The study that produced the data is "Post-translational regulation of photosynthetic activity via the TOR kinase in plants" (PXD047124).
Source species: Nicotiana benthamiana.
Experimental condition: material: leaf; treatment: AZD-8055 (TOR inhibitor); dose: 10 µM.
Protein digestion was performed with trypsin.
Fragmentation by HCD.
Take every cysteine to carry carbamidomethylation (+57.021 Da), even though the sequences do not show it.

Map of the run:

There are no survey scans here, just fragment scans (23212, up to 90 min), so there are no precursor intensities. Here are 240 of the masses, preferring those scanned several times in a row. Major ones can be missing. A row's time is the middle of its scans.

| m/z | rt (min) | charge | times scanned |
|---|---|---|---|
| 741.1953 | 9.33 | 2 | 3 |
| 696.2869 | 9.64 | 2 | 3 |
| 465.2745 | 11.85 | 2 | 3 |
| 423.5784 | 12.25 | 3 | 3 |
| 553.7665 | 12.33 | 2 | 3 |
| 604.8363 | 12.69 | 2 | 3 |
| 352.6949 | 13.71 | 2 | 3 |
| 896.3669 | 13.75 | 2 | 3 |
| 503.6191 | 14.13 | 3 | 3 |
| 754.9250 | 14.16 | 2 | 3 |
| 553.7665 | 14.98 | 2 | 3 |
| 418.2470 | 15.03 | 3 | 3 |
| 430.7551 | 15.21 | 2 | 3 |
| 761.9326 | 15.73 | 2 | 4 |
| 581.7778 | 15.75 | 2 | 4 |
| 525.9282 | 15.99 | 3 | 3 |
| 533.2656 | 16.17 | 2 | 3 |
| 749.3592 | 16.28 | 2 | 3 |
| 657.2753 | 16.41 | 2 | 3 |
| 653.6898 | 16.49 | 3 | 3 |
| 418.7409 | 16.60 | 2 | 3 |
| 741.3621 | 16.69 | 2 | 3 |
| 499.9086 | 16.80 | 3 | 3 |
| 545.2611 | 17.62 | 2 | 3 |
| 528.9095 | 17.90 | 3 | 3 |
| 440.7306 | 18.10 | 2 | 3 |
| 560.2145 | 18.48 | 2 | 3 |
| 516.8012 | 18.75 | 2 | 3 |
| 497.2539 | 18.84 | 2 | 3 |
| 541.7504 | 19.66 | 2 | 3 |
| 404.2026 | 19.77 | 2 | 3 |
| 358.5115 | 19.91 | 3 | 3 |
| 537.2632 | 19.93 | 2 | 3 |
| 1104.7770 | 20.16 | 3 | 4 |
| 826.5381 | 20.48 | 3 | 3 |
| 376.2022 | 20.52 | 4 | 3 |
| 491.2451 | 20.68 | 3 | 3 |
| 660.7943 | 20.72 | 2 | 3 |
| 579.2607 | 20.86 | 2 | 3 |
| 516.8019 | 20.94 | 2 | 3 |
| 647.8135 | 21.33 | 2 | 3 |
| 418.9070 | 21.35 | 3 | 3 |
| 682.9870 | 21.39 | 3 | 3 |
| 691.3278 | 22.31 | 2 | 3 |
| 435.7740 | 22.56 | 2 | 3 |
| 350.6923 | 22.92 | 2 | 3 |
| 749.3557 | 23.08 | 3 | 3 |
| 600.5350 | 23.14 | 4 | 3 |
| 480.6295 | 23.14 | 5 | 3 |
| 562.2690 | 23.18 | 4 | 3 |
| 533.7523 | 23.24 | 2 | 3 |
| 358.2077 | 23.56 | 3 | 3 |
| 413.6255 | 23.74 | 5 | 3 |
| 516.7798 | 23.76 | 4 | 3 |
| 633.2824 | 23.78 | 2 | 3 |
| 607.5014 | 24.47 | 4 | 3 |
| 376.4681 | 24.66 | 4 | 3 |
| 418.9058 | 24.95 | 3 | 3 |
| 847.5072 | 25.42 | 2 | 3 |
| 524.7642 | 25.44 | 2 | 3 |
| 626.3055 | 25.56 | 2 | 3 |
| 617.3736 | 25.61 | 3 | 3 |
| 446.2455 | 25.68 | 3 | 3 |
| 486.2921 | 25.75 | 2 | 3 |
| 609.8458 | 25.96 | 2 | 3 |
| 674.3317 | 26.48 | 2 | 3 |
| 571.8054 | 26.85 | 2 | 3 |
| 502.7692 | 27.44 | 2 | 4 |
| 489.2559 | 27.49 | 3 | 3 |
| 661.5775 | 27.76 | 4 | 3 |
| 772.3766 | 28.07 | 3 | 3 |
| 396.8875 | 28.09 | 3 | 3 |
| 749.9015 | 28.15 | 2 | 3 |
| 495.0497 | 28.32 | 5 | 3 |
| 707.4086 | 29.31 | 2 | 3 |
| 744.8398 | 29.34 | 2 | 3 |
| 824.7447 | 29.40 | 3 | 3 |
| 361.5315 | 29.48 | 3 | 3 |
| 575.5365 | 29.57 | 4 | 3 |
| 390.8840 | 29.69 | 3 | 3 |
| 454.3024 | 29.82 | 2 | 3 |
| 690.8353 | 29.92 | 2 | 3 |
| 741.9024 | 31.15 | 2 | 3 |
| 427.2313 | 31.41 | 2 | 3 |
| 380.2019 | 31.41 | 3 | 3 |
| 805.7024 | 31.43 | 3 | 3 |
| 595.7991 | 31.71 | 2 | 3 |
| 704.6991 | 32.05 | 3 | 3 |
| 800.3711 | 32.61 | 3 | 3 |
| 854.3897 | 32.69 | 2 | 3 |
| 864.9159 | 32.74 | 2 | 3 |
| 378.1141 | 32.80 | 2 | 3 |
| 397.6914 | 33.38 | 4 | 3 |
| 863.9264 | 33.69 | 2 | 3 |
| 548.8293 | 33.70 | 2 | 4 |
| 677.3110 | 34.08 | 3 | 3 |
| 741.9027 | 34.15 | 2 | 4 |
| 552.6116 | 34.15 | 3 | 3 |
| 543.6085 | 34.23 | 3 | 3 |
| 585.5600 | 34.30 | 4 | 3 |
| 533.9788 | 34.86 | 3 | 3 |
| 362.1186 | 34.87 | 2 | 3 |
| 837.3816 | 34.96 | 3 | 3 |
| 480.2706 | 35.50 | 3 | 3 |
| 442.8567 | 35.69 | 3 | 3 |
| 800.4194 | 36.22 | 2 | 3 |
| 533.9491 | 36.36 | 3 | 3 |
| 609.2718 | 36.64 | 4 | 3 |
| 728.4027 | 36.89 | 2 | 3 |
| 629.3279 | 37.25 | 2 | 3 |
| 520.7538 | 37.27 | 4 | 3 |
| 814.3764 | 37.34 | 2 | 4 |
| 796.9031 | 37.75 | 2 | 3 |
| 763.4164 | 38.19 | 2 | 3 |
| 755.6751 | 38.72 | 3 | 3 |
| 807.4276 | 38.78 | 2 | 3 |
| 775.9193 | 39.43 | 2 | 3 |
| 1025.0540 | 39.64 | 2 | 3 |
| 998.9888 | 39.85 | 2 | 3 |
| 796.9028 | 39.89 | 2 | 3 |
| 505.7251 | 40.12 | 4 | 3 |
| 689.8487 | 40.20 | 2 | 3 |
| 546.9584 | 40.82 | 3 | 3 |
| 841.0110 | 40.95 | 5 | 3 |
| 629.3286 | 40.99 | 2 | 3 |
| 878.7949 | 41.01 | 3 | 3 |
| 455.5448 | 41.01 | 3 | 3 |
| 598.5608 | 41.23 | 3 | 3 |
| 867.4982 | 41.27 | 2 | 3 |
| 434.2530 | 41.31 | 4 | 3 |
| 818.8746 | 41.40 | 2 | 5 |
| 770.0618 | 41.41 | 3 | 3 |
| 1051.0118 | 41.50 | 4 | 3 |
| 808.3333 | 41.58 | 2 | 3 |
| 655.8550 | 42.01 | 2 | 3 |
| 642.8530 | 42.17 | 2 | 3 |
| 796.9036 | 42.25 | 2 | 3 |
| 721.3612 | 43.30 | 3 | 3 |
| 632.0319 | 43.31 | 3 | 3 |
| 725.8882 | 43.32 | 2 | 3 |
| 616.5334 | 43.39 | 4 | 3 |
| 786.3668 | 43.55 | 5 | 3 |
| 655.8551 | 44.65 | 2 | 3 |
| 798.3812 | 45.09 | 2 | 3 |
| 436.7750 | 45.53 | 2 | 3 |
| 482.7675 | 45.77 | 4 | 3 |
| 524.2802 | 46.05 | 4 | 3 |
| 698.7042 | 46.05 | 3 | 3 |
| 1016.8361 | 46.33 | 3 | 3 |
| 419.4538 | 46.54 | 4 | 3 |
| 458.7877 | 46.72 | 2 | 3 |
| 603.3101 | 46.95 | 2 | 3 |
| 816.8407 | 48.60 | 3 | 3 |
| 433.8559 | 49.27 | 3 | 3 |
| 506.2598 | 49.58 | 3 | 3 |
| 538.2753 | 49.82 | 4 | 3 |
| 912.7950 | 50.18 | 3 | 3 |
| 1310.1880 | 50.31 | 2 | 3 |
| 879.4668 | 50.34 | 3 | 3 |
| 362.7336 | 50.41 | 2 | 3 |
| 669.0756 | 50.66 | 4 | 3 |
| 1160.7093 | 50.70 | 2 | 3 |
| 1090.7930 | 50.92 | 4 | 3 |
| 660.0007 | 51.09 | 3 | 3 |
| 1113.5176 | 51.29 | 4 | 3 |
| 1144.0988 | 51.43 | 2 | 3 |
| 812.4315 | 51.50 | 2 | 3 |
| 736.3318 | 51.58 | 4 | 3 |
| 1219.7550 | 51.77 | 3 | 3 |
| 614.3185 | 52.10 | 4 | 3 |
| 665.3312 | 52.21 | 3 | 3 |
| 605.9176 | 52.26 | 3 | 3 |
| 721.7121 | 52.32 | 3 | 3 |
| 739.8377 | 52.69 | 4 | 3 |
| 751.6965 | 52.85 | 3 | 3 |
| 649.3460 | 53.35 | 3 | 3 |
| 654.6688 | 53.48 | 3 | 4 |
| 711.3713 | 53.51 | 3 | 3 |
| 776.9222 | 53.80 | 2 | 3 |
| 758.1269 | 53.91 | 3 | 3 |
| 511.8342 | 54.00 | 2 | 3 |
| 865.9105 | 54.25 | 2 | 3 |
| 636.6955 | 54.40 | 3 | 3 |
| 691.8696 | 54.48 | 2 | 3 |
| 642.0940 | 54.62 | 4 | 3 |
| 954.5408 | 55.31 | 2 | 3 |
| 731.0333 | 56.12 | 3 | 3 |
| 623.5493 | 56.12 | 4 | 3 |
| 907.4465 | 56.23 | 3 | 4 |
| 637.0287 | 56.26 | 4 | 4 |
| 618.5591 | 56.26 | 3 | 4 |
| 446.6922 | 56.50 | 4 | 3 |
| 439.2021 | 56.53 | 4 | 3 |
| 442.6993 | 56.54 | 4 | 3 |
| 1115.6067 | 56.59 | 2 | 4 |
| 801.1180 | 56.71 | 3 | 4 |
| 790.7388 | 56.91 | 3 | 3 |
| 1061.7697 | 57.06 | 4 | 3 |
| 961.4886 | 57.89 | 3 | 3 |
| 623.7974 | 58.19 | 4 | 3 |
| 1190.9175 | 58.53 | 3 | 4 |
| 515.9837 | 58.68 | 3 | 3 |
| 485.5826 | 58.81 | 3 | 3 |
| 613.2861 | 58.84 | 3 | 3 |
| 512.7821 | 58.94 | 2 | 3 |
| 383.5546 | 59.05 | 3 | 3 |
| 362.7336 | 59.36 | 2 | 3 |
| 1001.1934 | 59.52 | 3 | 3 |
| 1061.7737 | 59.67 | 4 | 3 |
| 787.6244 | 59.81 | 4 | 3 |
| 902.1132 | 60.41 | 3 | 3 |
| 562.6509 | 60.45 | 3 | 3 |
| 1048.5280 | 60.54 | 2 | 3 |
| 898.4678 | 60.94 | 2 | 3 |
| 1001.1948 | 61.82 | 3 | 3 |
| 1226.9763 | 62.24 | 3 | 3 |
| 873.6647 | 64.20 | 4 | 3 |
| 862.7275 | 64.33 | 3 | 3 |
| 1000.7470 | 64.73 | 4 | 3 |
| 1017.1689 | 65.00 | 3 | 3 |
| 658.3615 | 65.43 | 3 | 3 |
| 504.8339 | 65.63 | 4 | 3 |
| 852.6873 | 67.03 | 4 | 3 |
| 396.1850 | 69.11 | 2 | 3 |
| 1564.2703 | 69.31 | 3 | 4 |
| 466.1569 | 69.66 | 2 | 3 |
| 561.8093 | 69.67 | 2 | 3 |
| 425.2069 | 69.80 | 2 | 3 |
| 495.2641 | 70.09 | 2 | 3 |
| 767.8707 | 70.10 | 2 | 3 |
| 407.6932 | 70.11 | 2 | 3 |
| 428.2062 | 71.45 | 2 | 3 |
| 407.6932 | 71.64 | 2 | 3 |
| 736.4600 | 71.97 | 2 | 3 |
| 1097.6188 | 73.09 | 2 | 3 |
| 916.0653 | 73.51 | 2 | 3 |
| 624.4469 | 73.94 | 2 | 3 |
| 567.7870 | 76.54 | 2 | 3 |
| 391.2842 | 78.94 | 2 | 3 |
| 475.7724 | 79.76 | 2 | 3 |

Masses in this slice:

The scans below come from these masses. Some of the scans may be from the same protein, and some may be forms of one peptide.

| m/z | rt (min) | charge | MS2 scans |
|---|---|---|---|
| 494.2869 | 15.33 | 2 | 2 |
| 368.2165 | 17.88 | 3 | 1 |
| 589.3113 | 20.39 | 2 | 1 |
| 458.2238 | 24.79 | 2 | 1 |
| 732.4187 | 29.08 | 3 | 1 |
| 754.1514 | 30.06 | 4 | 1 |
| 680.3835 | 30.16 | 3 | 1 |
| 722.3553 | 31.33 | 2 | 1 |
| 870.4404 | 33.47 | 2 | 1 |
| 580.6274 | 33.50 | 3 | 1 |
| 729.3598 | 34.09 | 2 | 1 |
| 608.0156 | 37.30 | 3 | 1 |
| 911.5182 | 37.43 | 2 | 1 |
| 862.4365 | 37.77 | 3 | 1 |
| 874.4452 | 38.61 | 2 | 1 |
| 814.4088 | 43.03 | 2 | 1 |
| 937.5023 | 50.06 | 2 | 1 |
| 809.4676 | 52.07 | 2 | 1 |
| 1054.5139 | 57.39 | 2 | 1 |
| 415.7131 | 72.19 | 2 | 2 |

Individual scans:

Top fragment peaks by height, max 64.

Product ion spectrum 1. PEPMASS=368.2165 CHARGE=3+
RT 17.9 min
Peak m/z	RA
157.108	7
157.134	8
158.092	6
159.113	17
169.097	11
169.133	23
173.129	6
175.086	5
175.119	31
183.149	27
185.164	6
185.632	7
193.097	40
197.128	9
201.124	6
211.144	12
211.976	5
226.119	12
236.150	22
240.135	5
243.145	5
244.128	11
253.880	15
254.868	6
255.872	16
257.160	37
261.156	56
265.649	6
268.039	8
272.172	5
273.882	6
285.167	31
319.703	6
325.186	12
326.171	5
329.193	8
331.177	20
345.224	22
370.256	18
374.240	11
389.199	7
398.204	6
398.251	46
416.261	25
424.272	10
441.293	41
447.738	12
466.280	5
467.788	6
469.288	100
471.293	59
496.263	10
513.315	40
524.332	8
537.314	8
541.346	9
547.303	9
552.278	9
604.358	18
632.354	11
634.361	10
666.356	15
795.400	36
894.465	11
Ions assigned: no ion series assigned
Sequences that fit: no peptide assigned

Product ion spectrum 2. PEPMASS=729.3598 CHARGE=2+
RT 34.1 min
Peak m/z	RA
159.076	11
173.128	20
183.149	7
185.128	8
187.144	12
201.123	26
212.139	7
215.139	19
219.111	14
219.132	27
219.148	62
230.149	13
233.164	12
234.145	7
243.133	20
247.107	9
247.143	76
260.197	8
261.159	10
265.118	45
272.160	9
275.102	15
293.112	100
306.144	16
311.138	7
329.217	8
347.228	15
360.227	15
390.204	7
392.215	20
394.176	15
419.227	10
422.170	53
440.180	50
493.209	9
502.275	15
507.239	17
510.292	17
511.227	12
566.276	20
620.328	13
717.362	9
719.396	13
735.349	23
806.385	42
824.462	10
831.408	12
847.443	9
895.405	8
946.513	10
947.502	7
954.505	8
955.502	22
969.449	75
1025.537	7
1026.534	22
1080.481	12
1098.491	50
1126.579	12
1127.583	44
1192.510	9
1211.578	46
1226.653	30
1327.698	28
Ions assigned:
234.145 → y2
392.215 → y4
507.239 → y5
620.328 → y6
735.349 → y7
806.385 → y8
969.449 → y9
1098.491 → y10
1211.578 → y11
247.143 → b2
360.227 → b3
1080.481 → y10-H2O
219.148 → a2
390.204 → internal FLE
Sequences that fit:
- VFLEYADIDSASK | 99%
From: Splicing factor U2af large subunit (LOC104225338, A0A1U7WL67, Nicotiana sylvestris)
Likely also present: KTVTAMDVVYSLK (2+, m/z 727.90): b2 230.149, y2 260.197, b3 329.217, y3 347.228, y4 510.292, y9 1025.537, y10 1126.579

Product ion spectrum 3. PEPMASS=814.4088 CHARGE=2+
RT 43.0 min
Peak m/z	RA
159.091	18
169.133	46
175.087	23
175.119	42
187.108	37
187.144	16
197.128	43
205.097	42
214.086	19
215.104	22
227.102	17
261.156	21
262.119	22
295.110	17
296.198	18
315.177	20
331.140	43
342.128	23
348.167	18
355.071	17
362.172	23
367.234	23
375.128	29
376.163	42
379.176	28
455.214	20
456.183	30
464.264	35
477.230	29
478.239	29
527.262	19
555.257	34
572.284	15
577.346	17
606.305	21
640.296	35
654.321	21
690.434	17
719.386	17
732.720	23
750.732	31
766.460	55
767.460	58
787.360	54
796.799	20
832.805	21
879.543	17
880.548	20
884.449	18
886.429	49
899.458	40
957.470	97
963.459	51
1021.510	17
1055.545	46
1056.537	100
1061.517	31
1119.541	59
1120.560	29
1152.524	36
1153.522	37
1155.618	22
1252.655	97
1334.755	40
Ions assigned:
261.156 → y2
477.230 → y4
640.296 → y5
787.360 → y6
886.429 → y7
957.470 → y8
1056.537 → y9
1155.618 → y10
1252.655 → y11
205.097 → b2
262.119 → b3
376.163 → b4
572.284 → b6
456.183 → b5-NH3
555.257 → b6-NH3
654.321 → b7-NH3
348.167 → a4
296.198 → internal PVV
367.234 → internal PVVA
Sequences that fit:
- FGGNPVVAVFYSENK | 99%
From: a variant or close relative of Splicing factor U2af large subunit (LOC104225338, A0A1U7WL67, Nicotiana sylvestris)

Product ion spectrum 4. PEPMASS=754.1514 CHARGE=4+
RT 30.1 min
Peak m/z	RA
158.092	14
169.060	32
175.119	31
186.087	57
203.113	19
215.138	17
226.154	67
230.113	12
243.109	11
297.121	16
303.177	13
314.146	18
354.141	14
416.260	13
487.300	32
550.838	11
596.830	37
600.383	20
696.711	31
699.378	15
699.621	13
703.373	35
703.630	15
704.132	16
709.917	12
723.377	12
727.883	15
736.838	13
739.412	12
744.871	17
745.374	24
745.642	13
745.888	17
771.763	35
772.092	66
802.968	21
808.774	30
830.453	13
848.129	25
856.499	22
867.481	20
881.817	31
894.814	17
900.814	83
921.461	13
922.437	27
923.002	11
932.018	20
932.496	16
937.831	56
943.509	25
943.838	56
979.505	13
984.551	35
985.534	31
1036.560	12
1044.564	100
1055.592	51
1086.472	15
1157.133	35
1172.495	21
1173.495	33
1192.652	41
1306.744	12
Ions assigned:
175.119 → y1
303.177 → y2
416.260 → y3
487.300 → y4
600.383 → y5
856.499 → y7
984.551 → y8
1055.592 → y9
1192.652 → y10
596.830 → y10²⁺
709.917 → y12²⁺
802.968 → y14²⁺
867.481 → y15²⁺
1044.564 → y18²⁺
696.711 → y18³⁺
739.412 → y19³⁺
1157.133 → y20²⁺
771.763 → y20³⁺
848.129 → y22³⁺
881.817 → y23³⁺
900.814 → y24³⁺
943.509 → y25³⁺
186.087 → b2
314.146 → b3
923.002 → y16-NH3²⁺
169.060 → b2-NH3
297.121 → b3-NH3
354.141 → b4-NH3
158.092 → a2
226.154 → internal PK
230.113 → internal TQ
243.109 → internal NQ
772.092 → y20³⁺ 13C
943.838 → y25³⁺ 13C
Sequences that fit:
- ANQGTTQPKPEQESVLLHAQQQIALQR | 99%
From: Splicing factor U2af large subunit (LOC104225338, A0A1U7WL67, Nicotiana sylvestris)

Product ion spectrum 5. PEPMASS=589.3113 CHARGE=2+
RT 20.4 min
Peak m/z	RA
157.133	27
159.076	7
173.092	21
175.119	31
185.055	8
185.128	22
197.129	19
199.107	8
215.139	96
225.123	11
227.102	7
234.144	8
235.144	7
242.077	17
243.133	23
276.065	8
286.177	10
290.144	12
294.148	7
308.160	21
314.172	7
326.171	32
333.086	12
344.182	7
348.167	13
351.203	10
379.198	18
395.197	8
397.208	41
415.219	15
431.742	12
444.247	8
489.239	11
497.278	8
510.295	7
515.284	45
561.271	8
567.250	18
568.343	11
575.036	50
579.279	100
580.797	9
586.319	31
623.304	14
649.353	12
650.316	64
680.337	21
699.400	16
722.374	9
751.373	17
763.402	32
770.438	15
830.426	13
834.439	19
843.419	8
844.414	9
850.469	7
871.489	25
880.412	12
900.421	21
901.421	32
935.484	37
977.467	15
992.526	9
Ions assigned:
294.148 → y2
579.279 → y5
290.144 → y5²⁺
650.316 → y6
763.402 → y7
834.439 → y8
935.484 → y9
243.133 → b2
344.182 → b3
415.219 → b4
515.284 → y5-CH4SO
561.271 → y5-H2O
586.319 → y6-CH4SO
699.400 → y7-CH4SO
770.438 → y8-CH4SO
871.489 → y9-CH4SO
225.123 → b2-H2O
326.171 → b3-H2O
397.208 → b4-H2O
510.295 → b5-H2O
215.139 → a2
580.797 → prec-NH3²⁺
157.133 → internal AL-CO
173.092 → internal TA
185.128 → internal AL
199.107 → internal PT
286.177 → internal ITA
Sequences that fit:
- EITALAPTSM[+15.9949]K | 99%
From: a variant or close relative of Actin (Q05214, Nicotiana tabacum)

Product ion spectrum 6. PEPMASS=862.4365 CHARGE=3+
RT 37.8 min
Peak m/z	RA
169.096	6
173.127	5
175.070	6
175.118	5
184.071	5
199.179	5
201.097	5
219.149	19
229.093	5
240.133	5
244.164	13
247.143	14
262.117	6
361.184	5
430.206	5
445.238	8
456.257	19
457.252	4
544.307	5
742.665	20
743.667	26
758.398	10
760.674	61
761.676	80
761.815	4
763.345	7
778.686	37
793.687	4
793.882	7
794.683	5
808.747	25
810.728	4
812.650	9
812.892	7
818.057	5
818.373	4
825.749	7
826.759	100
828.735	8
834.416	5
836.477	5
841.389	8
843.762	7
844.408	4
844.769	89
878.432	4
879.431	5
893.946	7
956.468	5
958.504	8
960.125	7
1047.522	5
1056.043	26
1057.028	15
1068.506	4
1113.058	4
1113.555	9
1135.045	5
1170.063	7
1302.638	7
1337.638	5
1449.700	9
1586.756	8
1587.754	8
Ions assigned:
244.164 → y2
445.238 → y4
544.307 → y5
758.398 → y7
958.504 → y9
1302.638 → y12
1449.700 → y13
1586.756 → y14
793.882 → y14²⁺
893.946 → y16²⁺
1056.043 → y19²⁺
1113.058 → y20²⁺
1170.063 → y21²⁺
247.143 → b2
361.184 → b3
834.416 → y15-H2O²⁺
1047.522 → y19-NH3²⁺
219.149 → a2
1113.555 → y20²⁺ 13C
1587.754 → y14 13C
Sequences that fit:
- VFNNPNITVHFNTETVDVVSNPK | 99%
From: Thioredoxin reductase (LOC104218345, A0A1U7VL85, Nicotiana sylvestris)

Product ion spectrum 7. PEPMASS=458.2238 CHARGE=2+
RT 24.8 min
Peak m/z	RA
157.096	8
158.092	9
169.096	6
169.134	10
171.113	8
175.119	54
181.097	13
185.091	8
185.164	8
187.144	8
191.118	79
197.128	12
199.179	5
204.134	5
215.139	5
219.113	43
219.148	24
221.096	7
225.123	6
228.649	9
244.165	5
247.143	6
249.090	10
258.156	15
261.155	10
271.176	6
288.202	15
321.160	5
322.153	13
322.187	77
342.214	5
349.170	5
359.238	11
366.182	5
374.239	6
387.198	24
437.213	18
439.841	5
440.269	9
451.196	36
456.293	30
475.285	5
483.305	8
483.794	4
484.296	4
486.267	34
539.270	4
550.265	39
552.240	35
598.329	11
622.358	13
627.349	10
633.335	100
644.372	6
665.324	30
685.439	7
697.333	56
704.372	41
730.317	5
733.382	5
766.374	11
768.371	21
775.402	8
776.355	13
Ions assigned:
175.119 → y1
322.153 → y2
451.196 → y3
550.265 → y4
697.333 → y5
349.170 → y5²⁺
768.371 → y6
219.113 → b2
366.182 → b3
158.092 → y1-NH3
258.156 → y2-CH4SO
387.198 → y3-CH4SO
486.267 → y4-CH4SO
633.335 → y5-CH4SO
704.372 → y6-CH4SO
191.118 → a2
Sequences that fit:
- FAFVEM[+15.9949]R | 99%
From: Splicing factor U2af large subunit (LOC104225338, A0A1U7WL67, Nicotiana sylvestris)

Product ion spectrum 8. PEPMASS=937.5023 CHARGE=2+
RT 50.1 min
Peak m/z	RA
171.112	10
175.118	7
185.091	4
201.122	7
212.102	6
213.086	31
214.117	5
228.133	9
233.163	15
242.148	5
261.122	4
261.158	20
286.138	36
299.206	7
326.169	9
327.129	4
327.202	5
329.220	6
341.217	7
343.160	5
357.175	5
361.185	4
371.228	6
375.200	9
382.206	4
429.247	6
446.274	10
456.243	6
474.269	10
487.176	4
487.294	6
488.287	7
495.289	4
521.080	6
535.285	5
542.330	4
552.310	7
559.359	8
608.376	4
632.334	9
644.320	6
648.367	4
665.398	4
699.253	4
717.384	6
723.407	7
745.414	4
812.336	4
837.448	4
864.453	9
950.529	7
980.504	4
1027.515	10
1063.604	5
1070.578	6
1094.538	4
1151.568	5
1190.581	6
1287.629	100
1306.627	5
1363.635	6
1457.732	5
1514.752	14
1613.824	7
Ions assigned:
175.118 → y1
487.294 → y4
717.384 → y6
864.453 → y7
1027.515 → y8
1190.581 → y9
1287.629 → y10
644.320 → y10²⁺
1457.732 → y12
1514.752 → y13
1613.824 → y14
261.158 → b2
474.269 → b5
233.163 → a2
446.274 → a5
214.117 → internal VGG
228.133 → internal GGL
327.202 → internal VGGL
361.185 → internal FVGG
Sequences that fit:
- IFVGGLPYYFTEAQIR | 90%
From: Splicing factor U2af large subunit (LOC104225338, A0A1U7WL67, Nicotiana sylvestris)

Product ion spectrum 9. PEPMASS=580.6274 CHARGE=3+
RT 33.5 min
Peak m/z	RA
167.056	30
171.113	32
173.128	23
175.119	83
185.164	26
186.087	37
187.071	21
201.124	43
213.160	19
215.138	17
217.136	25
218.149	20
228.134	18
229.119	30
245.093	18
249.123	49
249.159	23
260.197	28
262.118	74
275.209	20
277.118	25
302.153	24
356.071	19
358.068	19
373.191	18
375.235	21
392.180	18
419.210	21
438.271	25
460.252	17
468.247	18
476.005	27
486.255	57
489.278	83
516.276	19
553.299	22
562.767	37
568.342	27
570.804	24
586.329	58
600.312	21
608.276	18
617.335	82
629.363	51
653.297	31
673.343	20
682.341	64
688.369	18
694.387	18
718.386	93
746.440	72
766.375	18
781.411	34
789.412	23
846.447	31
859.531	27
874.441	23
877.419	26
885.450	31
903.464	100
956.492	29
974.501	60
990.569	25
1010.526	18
Ions assigned:
175.119 → y1
375.235 → y3
489.278 → y4
617.335 → y5
718.386 → y6
789.412 → y7
846.447 → y8
903.464 → y9
974.501 → y10
262.118 → b2
653.297 → b5
766.375 → b6
600.312 → y5-NH3
885.450 → y9-H2O
956.492 → y10-H2O
245.093 → b2-NH3
877.419 → b8-NH3
186.087 → internal AGG
392.180 → internal VEY
Sequences that fit:
- FNVEYIAGGATQNSIR | 99%
From: Adenosine kinase (LOC104230519, A0A1U7X455, Nicotiana sylvestris)

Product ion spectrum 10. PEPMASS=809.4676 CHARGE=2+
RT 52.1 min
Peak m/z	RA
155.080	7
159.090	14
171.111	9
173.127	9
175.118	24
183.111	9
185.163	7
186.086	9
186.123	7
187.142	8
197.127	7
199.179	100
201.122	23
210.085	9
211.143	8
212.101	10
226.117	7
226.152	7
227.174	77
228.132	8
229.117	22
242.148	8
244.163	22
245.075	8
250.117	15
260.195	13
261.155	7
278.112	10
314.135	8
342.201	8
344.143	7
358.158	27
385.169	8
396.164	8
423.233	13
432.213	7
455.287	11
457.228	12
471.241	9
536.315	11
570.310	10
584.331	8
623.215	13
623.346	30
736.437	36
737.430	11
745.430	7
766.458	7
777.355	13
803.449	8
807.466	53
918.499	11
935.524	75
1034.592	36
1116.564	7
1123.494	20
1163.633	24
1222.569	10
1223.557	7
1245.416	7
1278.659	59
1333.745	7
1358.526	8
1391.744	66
Ions assigned:
175.118 → y1
423.233 → y3
536.315 → y4
623.346 → y5
736.437 → y6
807.466 → y7
935.524 → y8
1034.592 → y9
1163.633 → y10
1278.659 → y11
1391.744 → y12
227.174 → b2
455.287 → b4
918.499 → y8-NH3
199.179 → a2
173.127 → internal LS-CO
183.111 → internal LS-H2O
201.122 → internal LS
228.132 → internal VQ
229.117 → internal LD
245.075 → internal DE
261.155 → internal LF
342.201 → internal ILD
344.143 → internal DEV
358.158 → internal LDE
457.228 → internal LDEV
471.241 → internal ILDE
Sequences that fit:
- IILDEVQALSLFTR | 99%
From: DNA-directed RNA polymerase subunit beta (LOC104242124, A0A1U7Y851, Nicotiana sylvestris)

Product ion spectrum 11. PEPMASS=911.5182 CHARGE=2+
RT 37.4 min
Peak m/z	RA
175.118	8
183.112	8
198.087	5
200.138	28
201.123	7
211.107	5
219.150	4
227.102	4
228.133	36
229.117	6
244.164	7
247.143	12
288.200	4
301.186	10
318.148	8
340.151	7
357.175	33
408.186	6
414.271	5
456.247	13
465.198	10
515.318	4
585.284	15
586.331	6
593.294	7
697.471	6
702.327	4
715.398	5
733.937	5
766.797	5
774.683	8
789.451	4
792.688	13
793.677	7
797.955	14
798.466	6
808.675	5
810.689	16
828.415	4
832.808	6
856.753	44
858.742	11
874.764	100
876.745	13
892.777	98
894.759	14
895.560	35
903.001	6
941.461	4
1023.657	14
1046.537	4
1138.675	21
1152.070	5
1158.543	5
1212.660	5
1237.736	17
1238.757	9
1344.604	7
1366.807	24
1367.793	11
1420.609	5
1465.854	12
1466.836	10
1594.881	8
Ions assigned:
244.164 → y2
301.186 → y3
414.271 → y4
515.318 → y5
895.560 → y9
1023.657 → y10
1138.675 → y11
1237.736 → y12
1366.807 → y13
1465.854 → y14
1594.881 → y15
797.955 → y15²⁺
228.133 → b2
357.175 → b3
456.247 → b4
585.284 → b5
789.451 → y15-NH3²⁺
211.107 → b2-NH3
340.151 → b3-NH3
200.138 → a2
903.001 → prec-NH3²⁺
Sequences that fit:
- NIEVEVDKPLGLTLGPK | 99%
From: Uncharacterized protein LOC104230935 (LOC104230935, A0A1U7WU73, Nicotiana sylvestris)

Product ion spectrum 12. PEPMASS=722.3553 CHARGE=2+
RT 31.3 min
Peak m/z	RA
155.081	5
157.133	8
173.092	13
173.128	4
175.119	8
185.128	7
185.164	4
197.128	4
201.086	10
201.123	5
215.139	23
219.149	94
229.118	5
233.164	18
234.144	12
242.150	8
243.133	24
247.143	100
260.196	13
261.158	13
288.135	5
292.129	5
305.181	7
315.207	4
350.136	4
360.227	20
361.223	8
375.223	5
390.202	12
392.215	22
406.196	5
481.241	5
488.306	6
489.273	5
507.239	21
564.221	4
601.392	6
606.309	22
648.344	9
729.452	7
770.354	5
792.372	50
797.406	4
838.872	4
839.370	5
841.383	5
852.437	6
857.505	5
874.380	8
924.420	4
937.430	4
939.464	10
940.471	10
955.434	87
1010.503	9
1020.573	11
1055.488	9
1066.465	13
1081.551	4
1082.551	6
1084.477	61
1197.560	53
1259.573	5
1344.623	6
Ions assigned:
234.144 → y2
305.181 → y3
392.215 → y4
507.239 → y5
606.309 → y6
792.372 → y8
955.434 → y9
1084.477 → y10
1197.560 → y11
1344.623 → y12
247.143 → b2
360.227 → b3
489.273 → b4
937.430 → y9-H2O
1066.465 → y10-H2O
219.149 → a2
215.139 → internal LE-CO
233.164 → internal FL-CO
243.133 → internal LE
261.158 → internal FL
350.136 → internal YAD
390.202 → internal FLE
406.196 → internal LEY
Sequences that fit:
- VFLEYADVDSASK | 99%
From: a variant or close relative of Splicing factor U2af large subunit (LOC104225338, A0A1U7WL67, Nicotiana sylvestris)

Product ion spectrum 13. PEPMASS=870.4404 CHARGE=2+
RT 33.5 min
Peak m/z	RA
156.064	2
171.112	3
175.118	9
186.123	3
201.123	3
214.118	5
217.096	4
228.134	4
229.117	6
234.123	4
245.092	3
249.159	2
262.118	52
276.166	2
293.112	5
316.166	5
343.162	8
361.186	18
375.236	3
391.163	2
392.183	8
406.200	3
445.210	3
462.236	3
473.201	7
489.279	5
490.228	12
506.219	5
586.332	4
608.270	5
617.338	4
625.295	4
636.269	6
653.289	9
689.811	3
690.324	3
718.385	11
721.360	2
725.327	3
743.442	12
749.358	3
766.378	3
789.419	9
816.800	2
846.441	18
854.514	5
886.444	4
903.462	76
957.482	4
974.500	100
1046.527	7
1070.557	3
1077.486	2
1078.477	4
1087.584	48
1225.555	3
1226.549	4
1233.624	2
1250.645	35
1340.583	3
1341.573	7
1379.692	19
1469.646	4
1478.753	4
The same neutral mass as scan 9, at another charge and at about the same time. Shared peaks include scan 9's y3, y4, y5, y6, y7, y8, y9 and y10.
Ions assigned:
175.118 → y1
375.236 → y3
489.279 → y4
617.338 → y5
718.385 → y6
789.419 → y7
846.441 → y8
903.462 → y9
974.500 → y10
1087.584 → y11
1250.645 → y12
1379.692 → y13
1478.753 → y14
262.118 → b2
361.186 → b3
490.228 → b4
653.289 → b5
766.378 → b6
886.444 → y9-NH3
957.482 → y10-NH3
1070.557 → y11-NH3
1233.624 → y12-NH3
245.092 → b2-NH3
473.201 → b4-NH3
636.269 → b5-NH3
234.123 → a2
462.236 → a4
625.295 → a5
186.123 → internal NV-CO
201.123 → internal SI
214.118 → internal NV
229.117 → internal VE
293.112 → internal EY
343.162 → internal NVE
392.183 → internal VEY
Sequences that fit:
- FNVEYIAGGATQNSIR | 99%
From: Adenosine kinase (LOC104230519, A0A1U7X455, Nicotiana sylvestris)

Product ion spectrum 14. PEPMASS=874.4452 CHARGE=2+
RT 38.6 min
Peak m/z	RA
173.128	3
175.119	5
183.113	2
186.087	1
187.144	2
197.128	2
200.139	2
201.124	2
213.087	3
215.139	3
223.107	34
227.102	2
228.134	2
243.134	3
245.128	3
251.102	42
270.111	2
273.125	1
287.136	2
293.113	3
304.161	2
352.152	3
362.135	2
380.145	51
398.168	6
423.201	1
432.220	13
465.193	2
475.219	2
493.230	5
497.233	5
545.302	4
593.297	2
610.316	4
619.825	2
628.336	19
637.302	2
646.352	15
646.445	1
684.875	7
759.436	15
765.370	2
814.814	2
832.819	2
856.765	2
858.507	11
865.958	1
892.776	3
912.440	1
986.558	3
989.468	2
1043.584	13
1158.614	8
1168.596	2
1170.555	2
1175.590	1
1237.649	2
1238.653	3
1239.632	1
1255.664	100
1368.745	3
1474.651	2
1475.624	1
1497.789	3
Ions assigned:
175.119 → y1
304.161 → y2
432.220 → y4
545.302 → y5
646.352 → y6
759.436 → y7
858.507 → y8
986.558 → y9
1043.584 → y10
1158.614 → y11
1255.664 → y12
628.336 → y12²⁺
1368.745 → y13
684.875 → y13²⁺
1497.789 → y14
251.102 → b2
380.145 → b3
493.230 → b4
287.136 → y2-NH3
1237.649 → y12-H2O
619.825 → y12-NH3²⁺
362.135 → b3-H2O
475.219 → b4-H2O
223.107 → a2
352.152 → a3
186.087 → internal GQ
187.144 → internal IT-CO
197.128 → internal IT-H2O
200.139 → internal QV-CO
213.087 → internal PD
215.139 → internal IT
228.134 → internal QV
243.134 → internal EL
270.111 → internal PDG
293.113 → internal YE
398.168 → internal PDGQ
497.233 → internal PDGQV
610.316 → internal PDGQVI
Sequences that fit:
- SYELPDGQVITIGAER | 99%
From: Actin (Q05214, Nicotiana tabacum)

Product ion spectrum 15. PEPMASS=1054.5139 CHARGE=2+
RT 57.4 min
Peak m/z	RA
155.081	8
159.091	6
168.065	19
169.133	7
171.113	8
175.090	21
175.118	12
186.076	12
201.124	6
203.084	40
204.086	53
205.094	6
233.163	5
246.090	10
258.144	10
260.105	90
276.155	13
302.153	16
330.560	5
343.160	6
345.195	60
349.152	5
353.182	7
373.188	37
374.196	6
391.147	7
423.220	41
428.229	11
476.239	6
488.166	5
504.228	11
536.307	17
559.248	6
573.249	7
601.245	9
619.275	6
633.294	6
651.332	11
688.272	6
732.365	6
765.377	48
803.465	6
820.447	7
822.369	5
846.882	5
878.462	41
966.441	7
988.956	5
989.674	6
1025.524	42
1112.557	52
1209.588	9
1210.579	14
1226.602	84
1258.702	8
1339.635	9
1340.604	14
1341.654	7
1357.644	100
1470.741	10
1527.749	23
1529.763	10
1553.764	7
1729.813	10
Ions assigned: no ion series assigned
Sequences that fit: no confident match

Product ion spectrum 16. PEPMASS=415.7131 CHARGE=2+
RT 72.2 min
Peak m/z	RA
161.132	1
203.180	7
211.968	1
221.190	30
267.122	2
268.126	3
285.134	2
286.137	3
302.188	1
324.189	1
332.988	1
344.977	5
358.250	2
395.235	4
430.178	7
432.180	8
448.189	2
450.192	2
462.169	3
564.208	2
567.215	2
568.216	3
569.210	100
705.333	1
Ions assigned: no ion series assigned
Sequences that fit: unknown

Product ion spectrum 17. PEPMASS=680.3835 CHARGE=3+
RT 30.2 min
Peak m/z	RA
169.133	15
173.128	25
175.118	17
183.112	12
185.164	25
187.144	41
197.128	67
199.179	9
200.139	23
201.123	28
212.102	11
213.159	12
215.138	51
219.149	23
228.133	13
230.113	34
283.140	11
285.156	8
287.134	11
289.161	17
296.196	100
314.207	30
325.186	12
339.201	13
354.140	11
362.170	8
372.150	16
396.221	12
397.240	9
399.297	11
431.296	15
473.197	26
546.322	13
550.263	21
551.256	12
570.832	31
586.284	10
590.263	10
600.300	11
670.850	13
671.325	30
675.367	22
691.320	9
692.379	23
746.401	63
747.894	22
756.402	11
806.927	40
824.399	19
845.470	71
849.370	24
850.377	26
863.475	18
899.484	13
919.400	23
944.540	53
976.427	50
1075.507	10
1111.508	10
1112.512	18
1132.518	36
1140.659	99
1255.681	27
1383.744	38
Ions assigned:
431.296 → y4
546.322 → y5
675.367 → y6
746.401 → y7
845.470 → y8
944.540 → y9
1140.659 → y11
570.832 → y11²⁺
1255.681 → y12
1383.744 → y14
692.379 → y14²⁺
756.402 → y15²⁺
806.927 → y16²⁺
863.475 → y17²⁺
215.138 → b2
314.207 → b3
899.484 → b9
747.894 → y15-NH3²⁺
197.128 → b2-H2O
296.196 → b3-H2O
187.144 → a2
173.128 → internal TV-CO
183.112 → internal TV-H2O
185.164 → internal VI-CO
201.123 → internal TV
212.102 → internal TQ-H2O
213.159 → internal VI
230.113 → internal TQ
287.134 → internal TQG
372.150 → internal QGAD
Sequences that fit:
- ITVITQGADPVVVAEDGKVK | 99%
From: Adenosine kinase (LOC104230519, A0A1U7X455, Nicotiana sylvestris)

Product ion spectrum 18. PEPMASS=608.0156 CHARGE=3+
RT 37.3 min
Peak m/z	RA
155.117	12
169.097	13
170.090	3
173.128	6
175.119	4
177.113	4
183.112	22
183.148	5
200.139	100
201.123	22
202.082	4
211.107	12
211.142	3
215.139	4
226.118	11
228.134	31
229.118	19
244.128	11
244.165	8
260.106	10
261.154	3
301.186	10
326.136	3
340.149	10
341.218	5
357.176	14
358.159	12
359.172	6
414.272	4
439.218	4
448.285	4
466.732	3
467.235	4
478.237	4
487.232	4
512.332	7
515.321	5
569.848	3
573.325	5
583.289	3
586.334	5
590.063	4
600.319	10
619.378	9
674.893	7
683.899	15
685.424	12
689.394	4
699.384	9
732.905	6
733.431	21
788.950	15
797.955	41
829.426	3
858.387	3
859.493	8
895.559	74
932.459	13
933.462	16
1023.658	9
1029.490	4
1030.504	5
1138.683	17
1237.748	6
Same neutral mass as scan 11, in a different charge state and at about the same time. Recurring here: scan 11's y3, y4, y5, y9, y10, y11, y12 and y15²⁺.
Ions assigned:
244.165 → y2
301.186 → y3
414.272 → y4
515.321 → y5
685.424 → y7
895.559 → y9
448.285 → y9²⁺
1023.658 → y10
512.332 → y10²⁺
1138.683 → y11
569.848 → y11²⁺
1237.748 → y12
619.378 → y12²⁺
683.899 → y13²⁺
733.431 → y14²⁺
797.955 → y15²⁺
228.134 → b2
357.176 → b3
674.893 → y13-H2O²⁺
788.950 → y15-H2O²⁺
211.107 → b2-NH3
340.149 → b3-NH3
439.218 → b4-NH3
200.139 → a2
183.148 → internal PL-CO
201.123 → internal EV-CO
211.142 → internal PL
215.139 → internal LT
229.118 → internal EV
244.128 → internal DK
358.159 → internal EVE
Sequences that fit:
- NIEVEVDKPLGLTLGPK | 99%
From: Uncharacterized protein LOC104230935 (LOC104230935, A0A1U7WU73, Nicotiana sylvestris)

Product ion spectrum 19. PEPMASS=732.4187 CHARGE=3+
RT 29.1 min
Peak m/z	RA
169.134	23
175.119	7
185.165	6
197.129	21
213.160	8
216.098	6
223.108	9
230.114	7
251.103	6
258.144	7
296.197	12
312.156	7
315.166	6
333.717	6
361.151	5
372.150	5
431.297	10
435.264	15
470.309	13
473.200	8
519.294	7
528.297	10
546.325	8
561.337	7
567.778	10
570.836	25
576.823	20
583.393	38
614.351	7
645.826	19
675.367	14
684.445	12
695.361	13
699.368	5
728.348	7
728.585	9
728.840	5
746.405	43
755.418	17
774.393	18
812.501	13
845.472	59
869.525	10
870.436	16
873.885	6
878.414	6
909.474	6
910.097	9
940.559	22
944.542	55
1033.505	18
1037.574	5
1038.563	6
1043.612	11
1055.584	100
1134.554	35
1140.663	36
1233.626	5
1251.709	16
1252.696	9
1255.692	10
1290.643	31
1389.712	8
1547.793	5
Relative to scan 17, the neutral mass is about 156.11 Da heavier. The peaks in common include that scan's y5, y6, y7, y8, y9, y11, y11²⁺ and y12. Shifted by that mass: that scan's b3 to 470.309 (b4 here), b9 to 1055.584 (b10 here).
Ions assigned:
431.297 → y4
546.325 → y5
675.367 → y6
746.405 → y7
845.472 → y8
944.542 → y9
1043.612 → y10
1140.663 → y11
570.836 → y11²⁺
1255.692 → y12
470.309 → b4
583.393 → b5
684.445 → b6
812.501 → b7
869.525 → b8
435.264 → b8²⁺
940.559 → b9
1055.584 → b10
528.297 → b10²⁺
576.823 → b11²⁺
1251.709 → b12
333.717 → b6-H2O²⁺
1037.574 → b10-H2O
1038.563 → b10-NH3
519.294 → b10-H2O²⁺
169.134 → internal PV-CO
185.165 → internal VI-CO
197.129 → internal PV
213.160 → internal VI
230.114 → internal TQ
296.197 → internal PVV
312.156 → internal DPV
372.150 → internal QGAD
Sequences that fit:
- RITVITQGADPVVVAEDGKVK | 99%
From: Adenosine kinase (LOC104230519, A0A1U7X455, Nicotiana sylvestris)

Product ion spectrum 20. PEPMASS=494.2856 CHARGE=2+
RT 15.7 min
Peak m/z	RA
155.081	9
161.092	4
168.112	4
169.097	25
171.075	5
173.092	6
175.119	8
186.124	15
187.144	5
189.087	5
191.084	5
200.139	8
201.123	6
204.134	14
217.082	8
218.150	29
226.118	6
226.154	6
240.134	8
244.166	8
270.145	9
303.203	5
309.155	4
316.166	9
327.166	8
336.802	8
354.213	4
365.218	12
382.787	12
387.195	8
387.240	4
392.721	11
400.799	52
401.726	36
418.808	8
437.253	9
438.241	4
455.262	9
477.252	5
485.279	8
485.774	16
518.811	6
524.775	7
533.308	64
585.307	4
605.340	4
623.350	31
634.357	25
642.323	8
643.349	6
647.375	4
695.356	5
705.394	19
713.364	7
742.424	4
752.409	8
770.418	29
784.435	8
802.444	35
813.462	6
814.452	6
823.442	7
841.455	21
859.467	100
Ions assigned:
218.150 → y2
365.218 → y3
533.308 → y5
634.357 → y6
705.394 → y7
802.444 → y8
401.726 → y8²⁺
859.467 → y9
186.124 → b2
354.213 → b4
455.262 → b5
623.350 → b7
770.418 → b8
841.455 → b9
200.139 → y2-H2O
201.123 → y2-NH3
784.435 → y8-H2O
392.721 → y8-H2O²⁺
168.112 → b2-H2O
169.097 → b2-NH3
437.253 → b5-H2O
605.340 → b7-H2O
752.409 → b8-H2O
823.442 → b9-H2O
742.424 → a8
813.462 → a9
485.279 → prec-H2O²⁺
485.774 → prec-NH3²⁺
155.081 → internal GP
173.092 → internal AT
226.118 → internal GPA
270.145 → internal PAT
316.166 → internal PAF
327.166 → internal GPAT
Sequences that fit:
- KGPATPAFAK | 99%
From: Histone deacetylase HDT1-like (LOC104212464, A0A1U7VDX6, Nicotiana sylvestris)

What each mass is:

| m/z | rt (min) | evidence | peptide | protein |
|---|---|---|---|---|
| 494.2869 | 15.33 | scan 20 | KGPATPAFAK | Histone deacetylase HDT1-like (A0A1U7VDX6) |
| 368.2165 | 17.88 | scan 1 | no label | - |
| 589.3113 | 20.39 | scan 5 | EITALAPTSM[+15.9949]K | a variant or close relative of Actin (Q05214) |
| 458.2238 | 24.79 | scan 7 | FAFVEM[+15.9949]R | Splicing factor U2af large subunit (A0A1U7WL67) |
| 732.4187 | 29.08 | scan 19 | RITVITQGADPVVVAEDGKVK | Adenosine kinase (A0A1U7X455) |
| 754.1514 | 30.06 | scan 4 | ANQGTTQPKPEQESVLLHAQQQIALQR | Splicing factor U2af large subunit (A0A1U7WL67) |
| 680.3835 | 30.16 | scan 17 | ITVITQGADPVVVAEDGKVK | Adenosine kinase (A0A1U7X455) |
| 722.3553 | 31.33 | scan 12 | VFLEYADVDSASK | a variant or close relative of Splicing factor U2af large subunit (A0A1U7WL67) |
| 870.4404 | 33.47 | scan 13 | FNVEYIAGGATQNSIR | Adenosine kinase (A0A1U7X455) |
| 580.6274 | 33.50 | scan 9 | FNVEYIAGGATQNSIR | Adenosine kinase (A0A1U7X455) |
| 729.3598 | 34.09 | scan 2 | VFLEYADIDSASK | Splicing factor U2af large subunit (A0A1U7WL67) |
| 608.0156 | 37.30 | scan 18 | NIEVEVDKPLGLTLGPK | Uncharacterized protein LOC104230935 (A0A1U7WU73) |
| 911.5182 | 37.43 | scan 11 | NIEVEVDKPLGLTLGPK | Uncharacterized protein LOC104230935 (A0A1U7WU73) |
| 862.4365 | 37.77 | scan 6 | VFNNPNITVHFNTETVDVVSNPK | Thioredoxin reductase (A0A1U7VL85) |
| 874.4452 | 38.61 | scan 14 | SYELPDGQVITIGAER | Actin (Q05214) |
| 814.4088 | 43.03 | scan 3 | FGGNPVVAVFYSENK | a variant or close relative of Splicing factor U2af large subunit (A0A1U7WL67) |
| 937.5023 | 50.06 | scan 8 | IFVGGLPYYFTEAQIR | Splicing factor U2af large subunit (A0A1U7WL67) |
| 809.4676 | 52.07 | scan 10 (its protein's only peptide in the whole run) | IILDEVQALSLFTR | DNA-directed RNA polymerase subunit beta (A0A1U7Y851) (rests on one peptide) |
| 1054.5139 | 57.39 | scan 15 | no label | - |
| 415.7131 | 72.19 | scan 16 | no label | - |

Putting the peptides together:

- Scans 2, 3, 4, 7, 8 and 12: 6 peptides of Splicing factor U2af large subunit (LOC104225338, A0A1U7WL67, Nicotiana sylvestris) or of its close relatives.
- Scans 5 and 14: 2 peptides of Actin (Q05214, Nicotiana tabacum) or of its close relatives.
- Scans 9, 13, 17 and 19: 3 peptides of Adenosine kinase (LOC104230519, A0A1U7X455, Nicotiana sylvestris). These scans cover residues 54-69 and 255-275 of its 340 residues.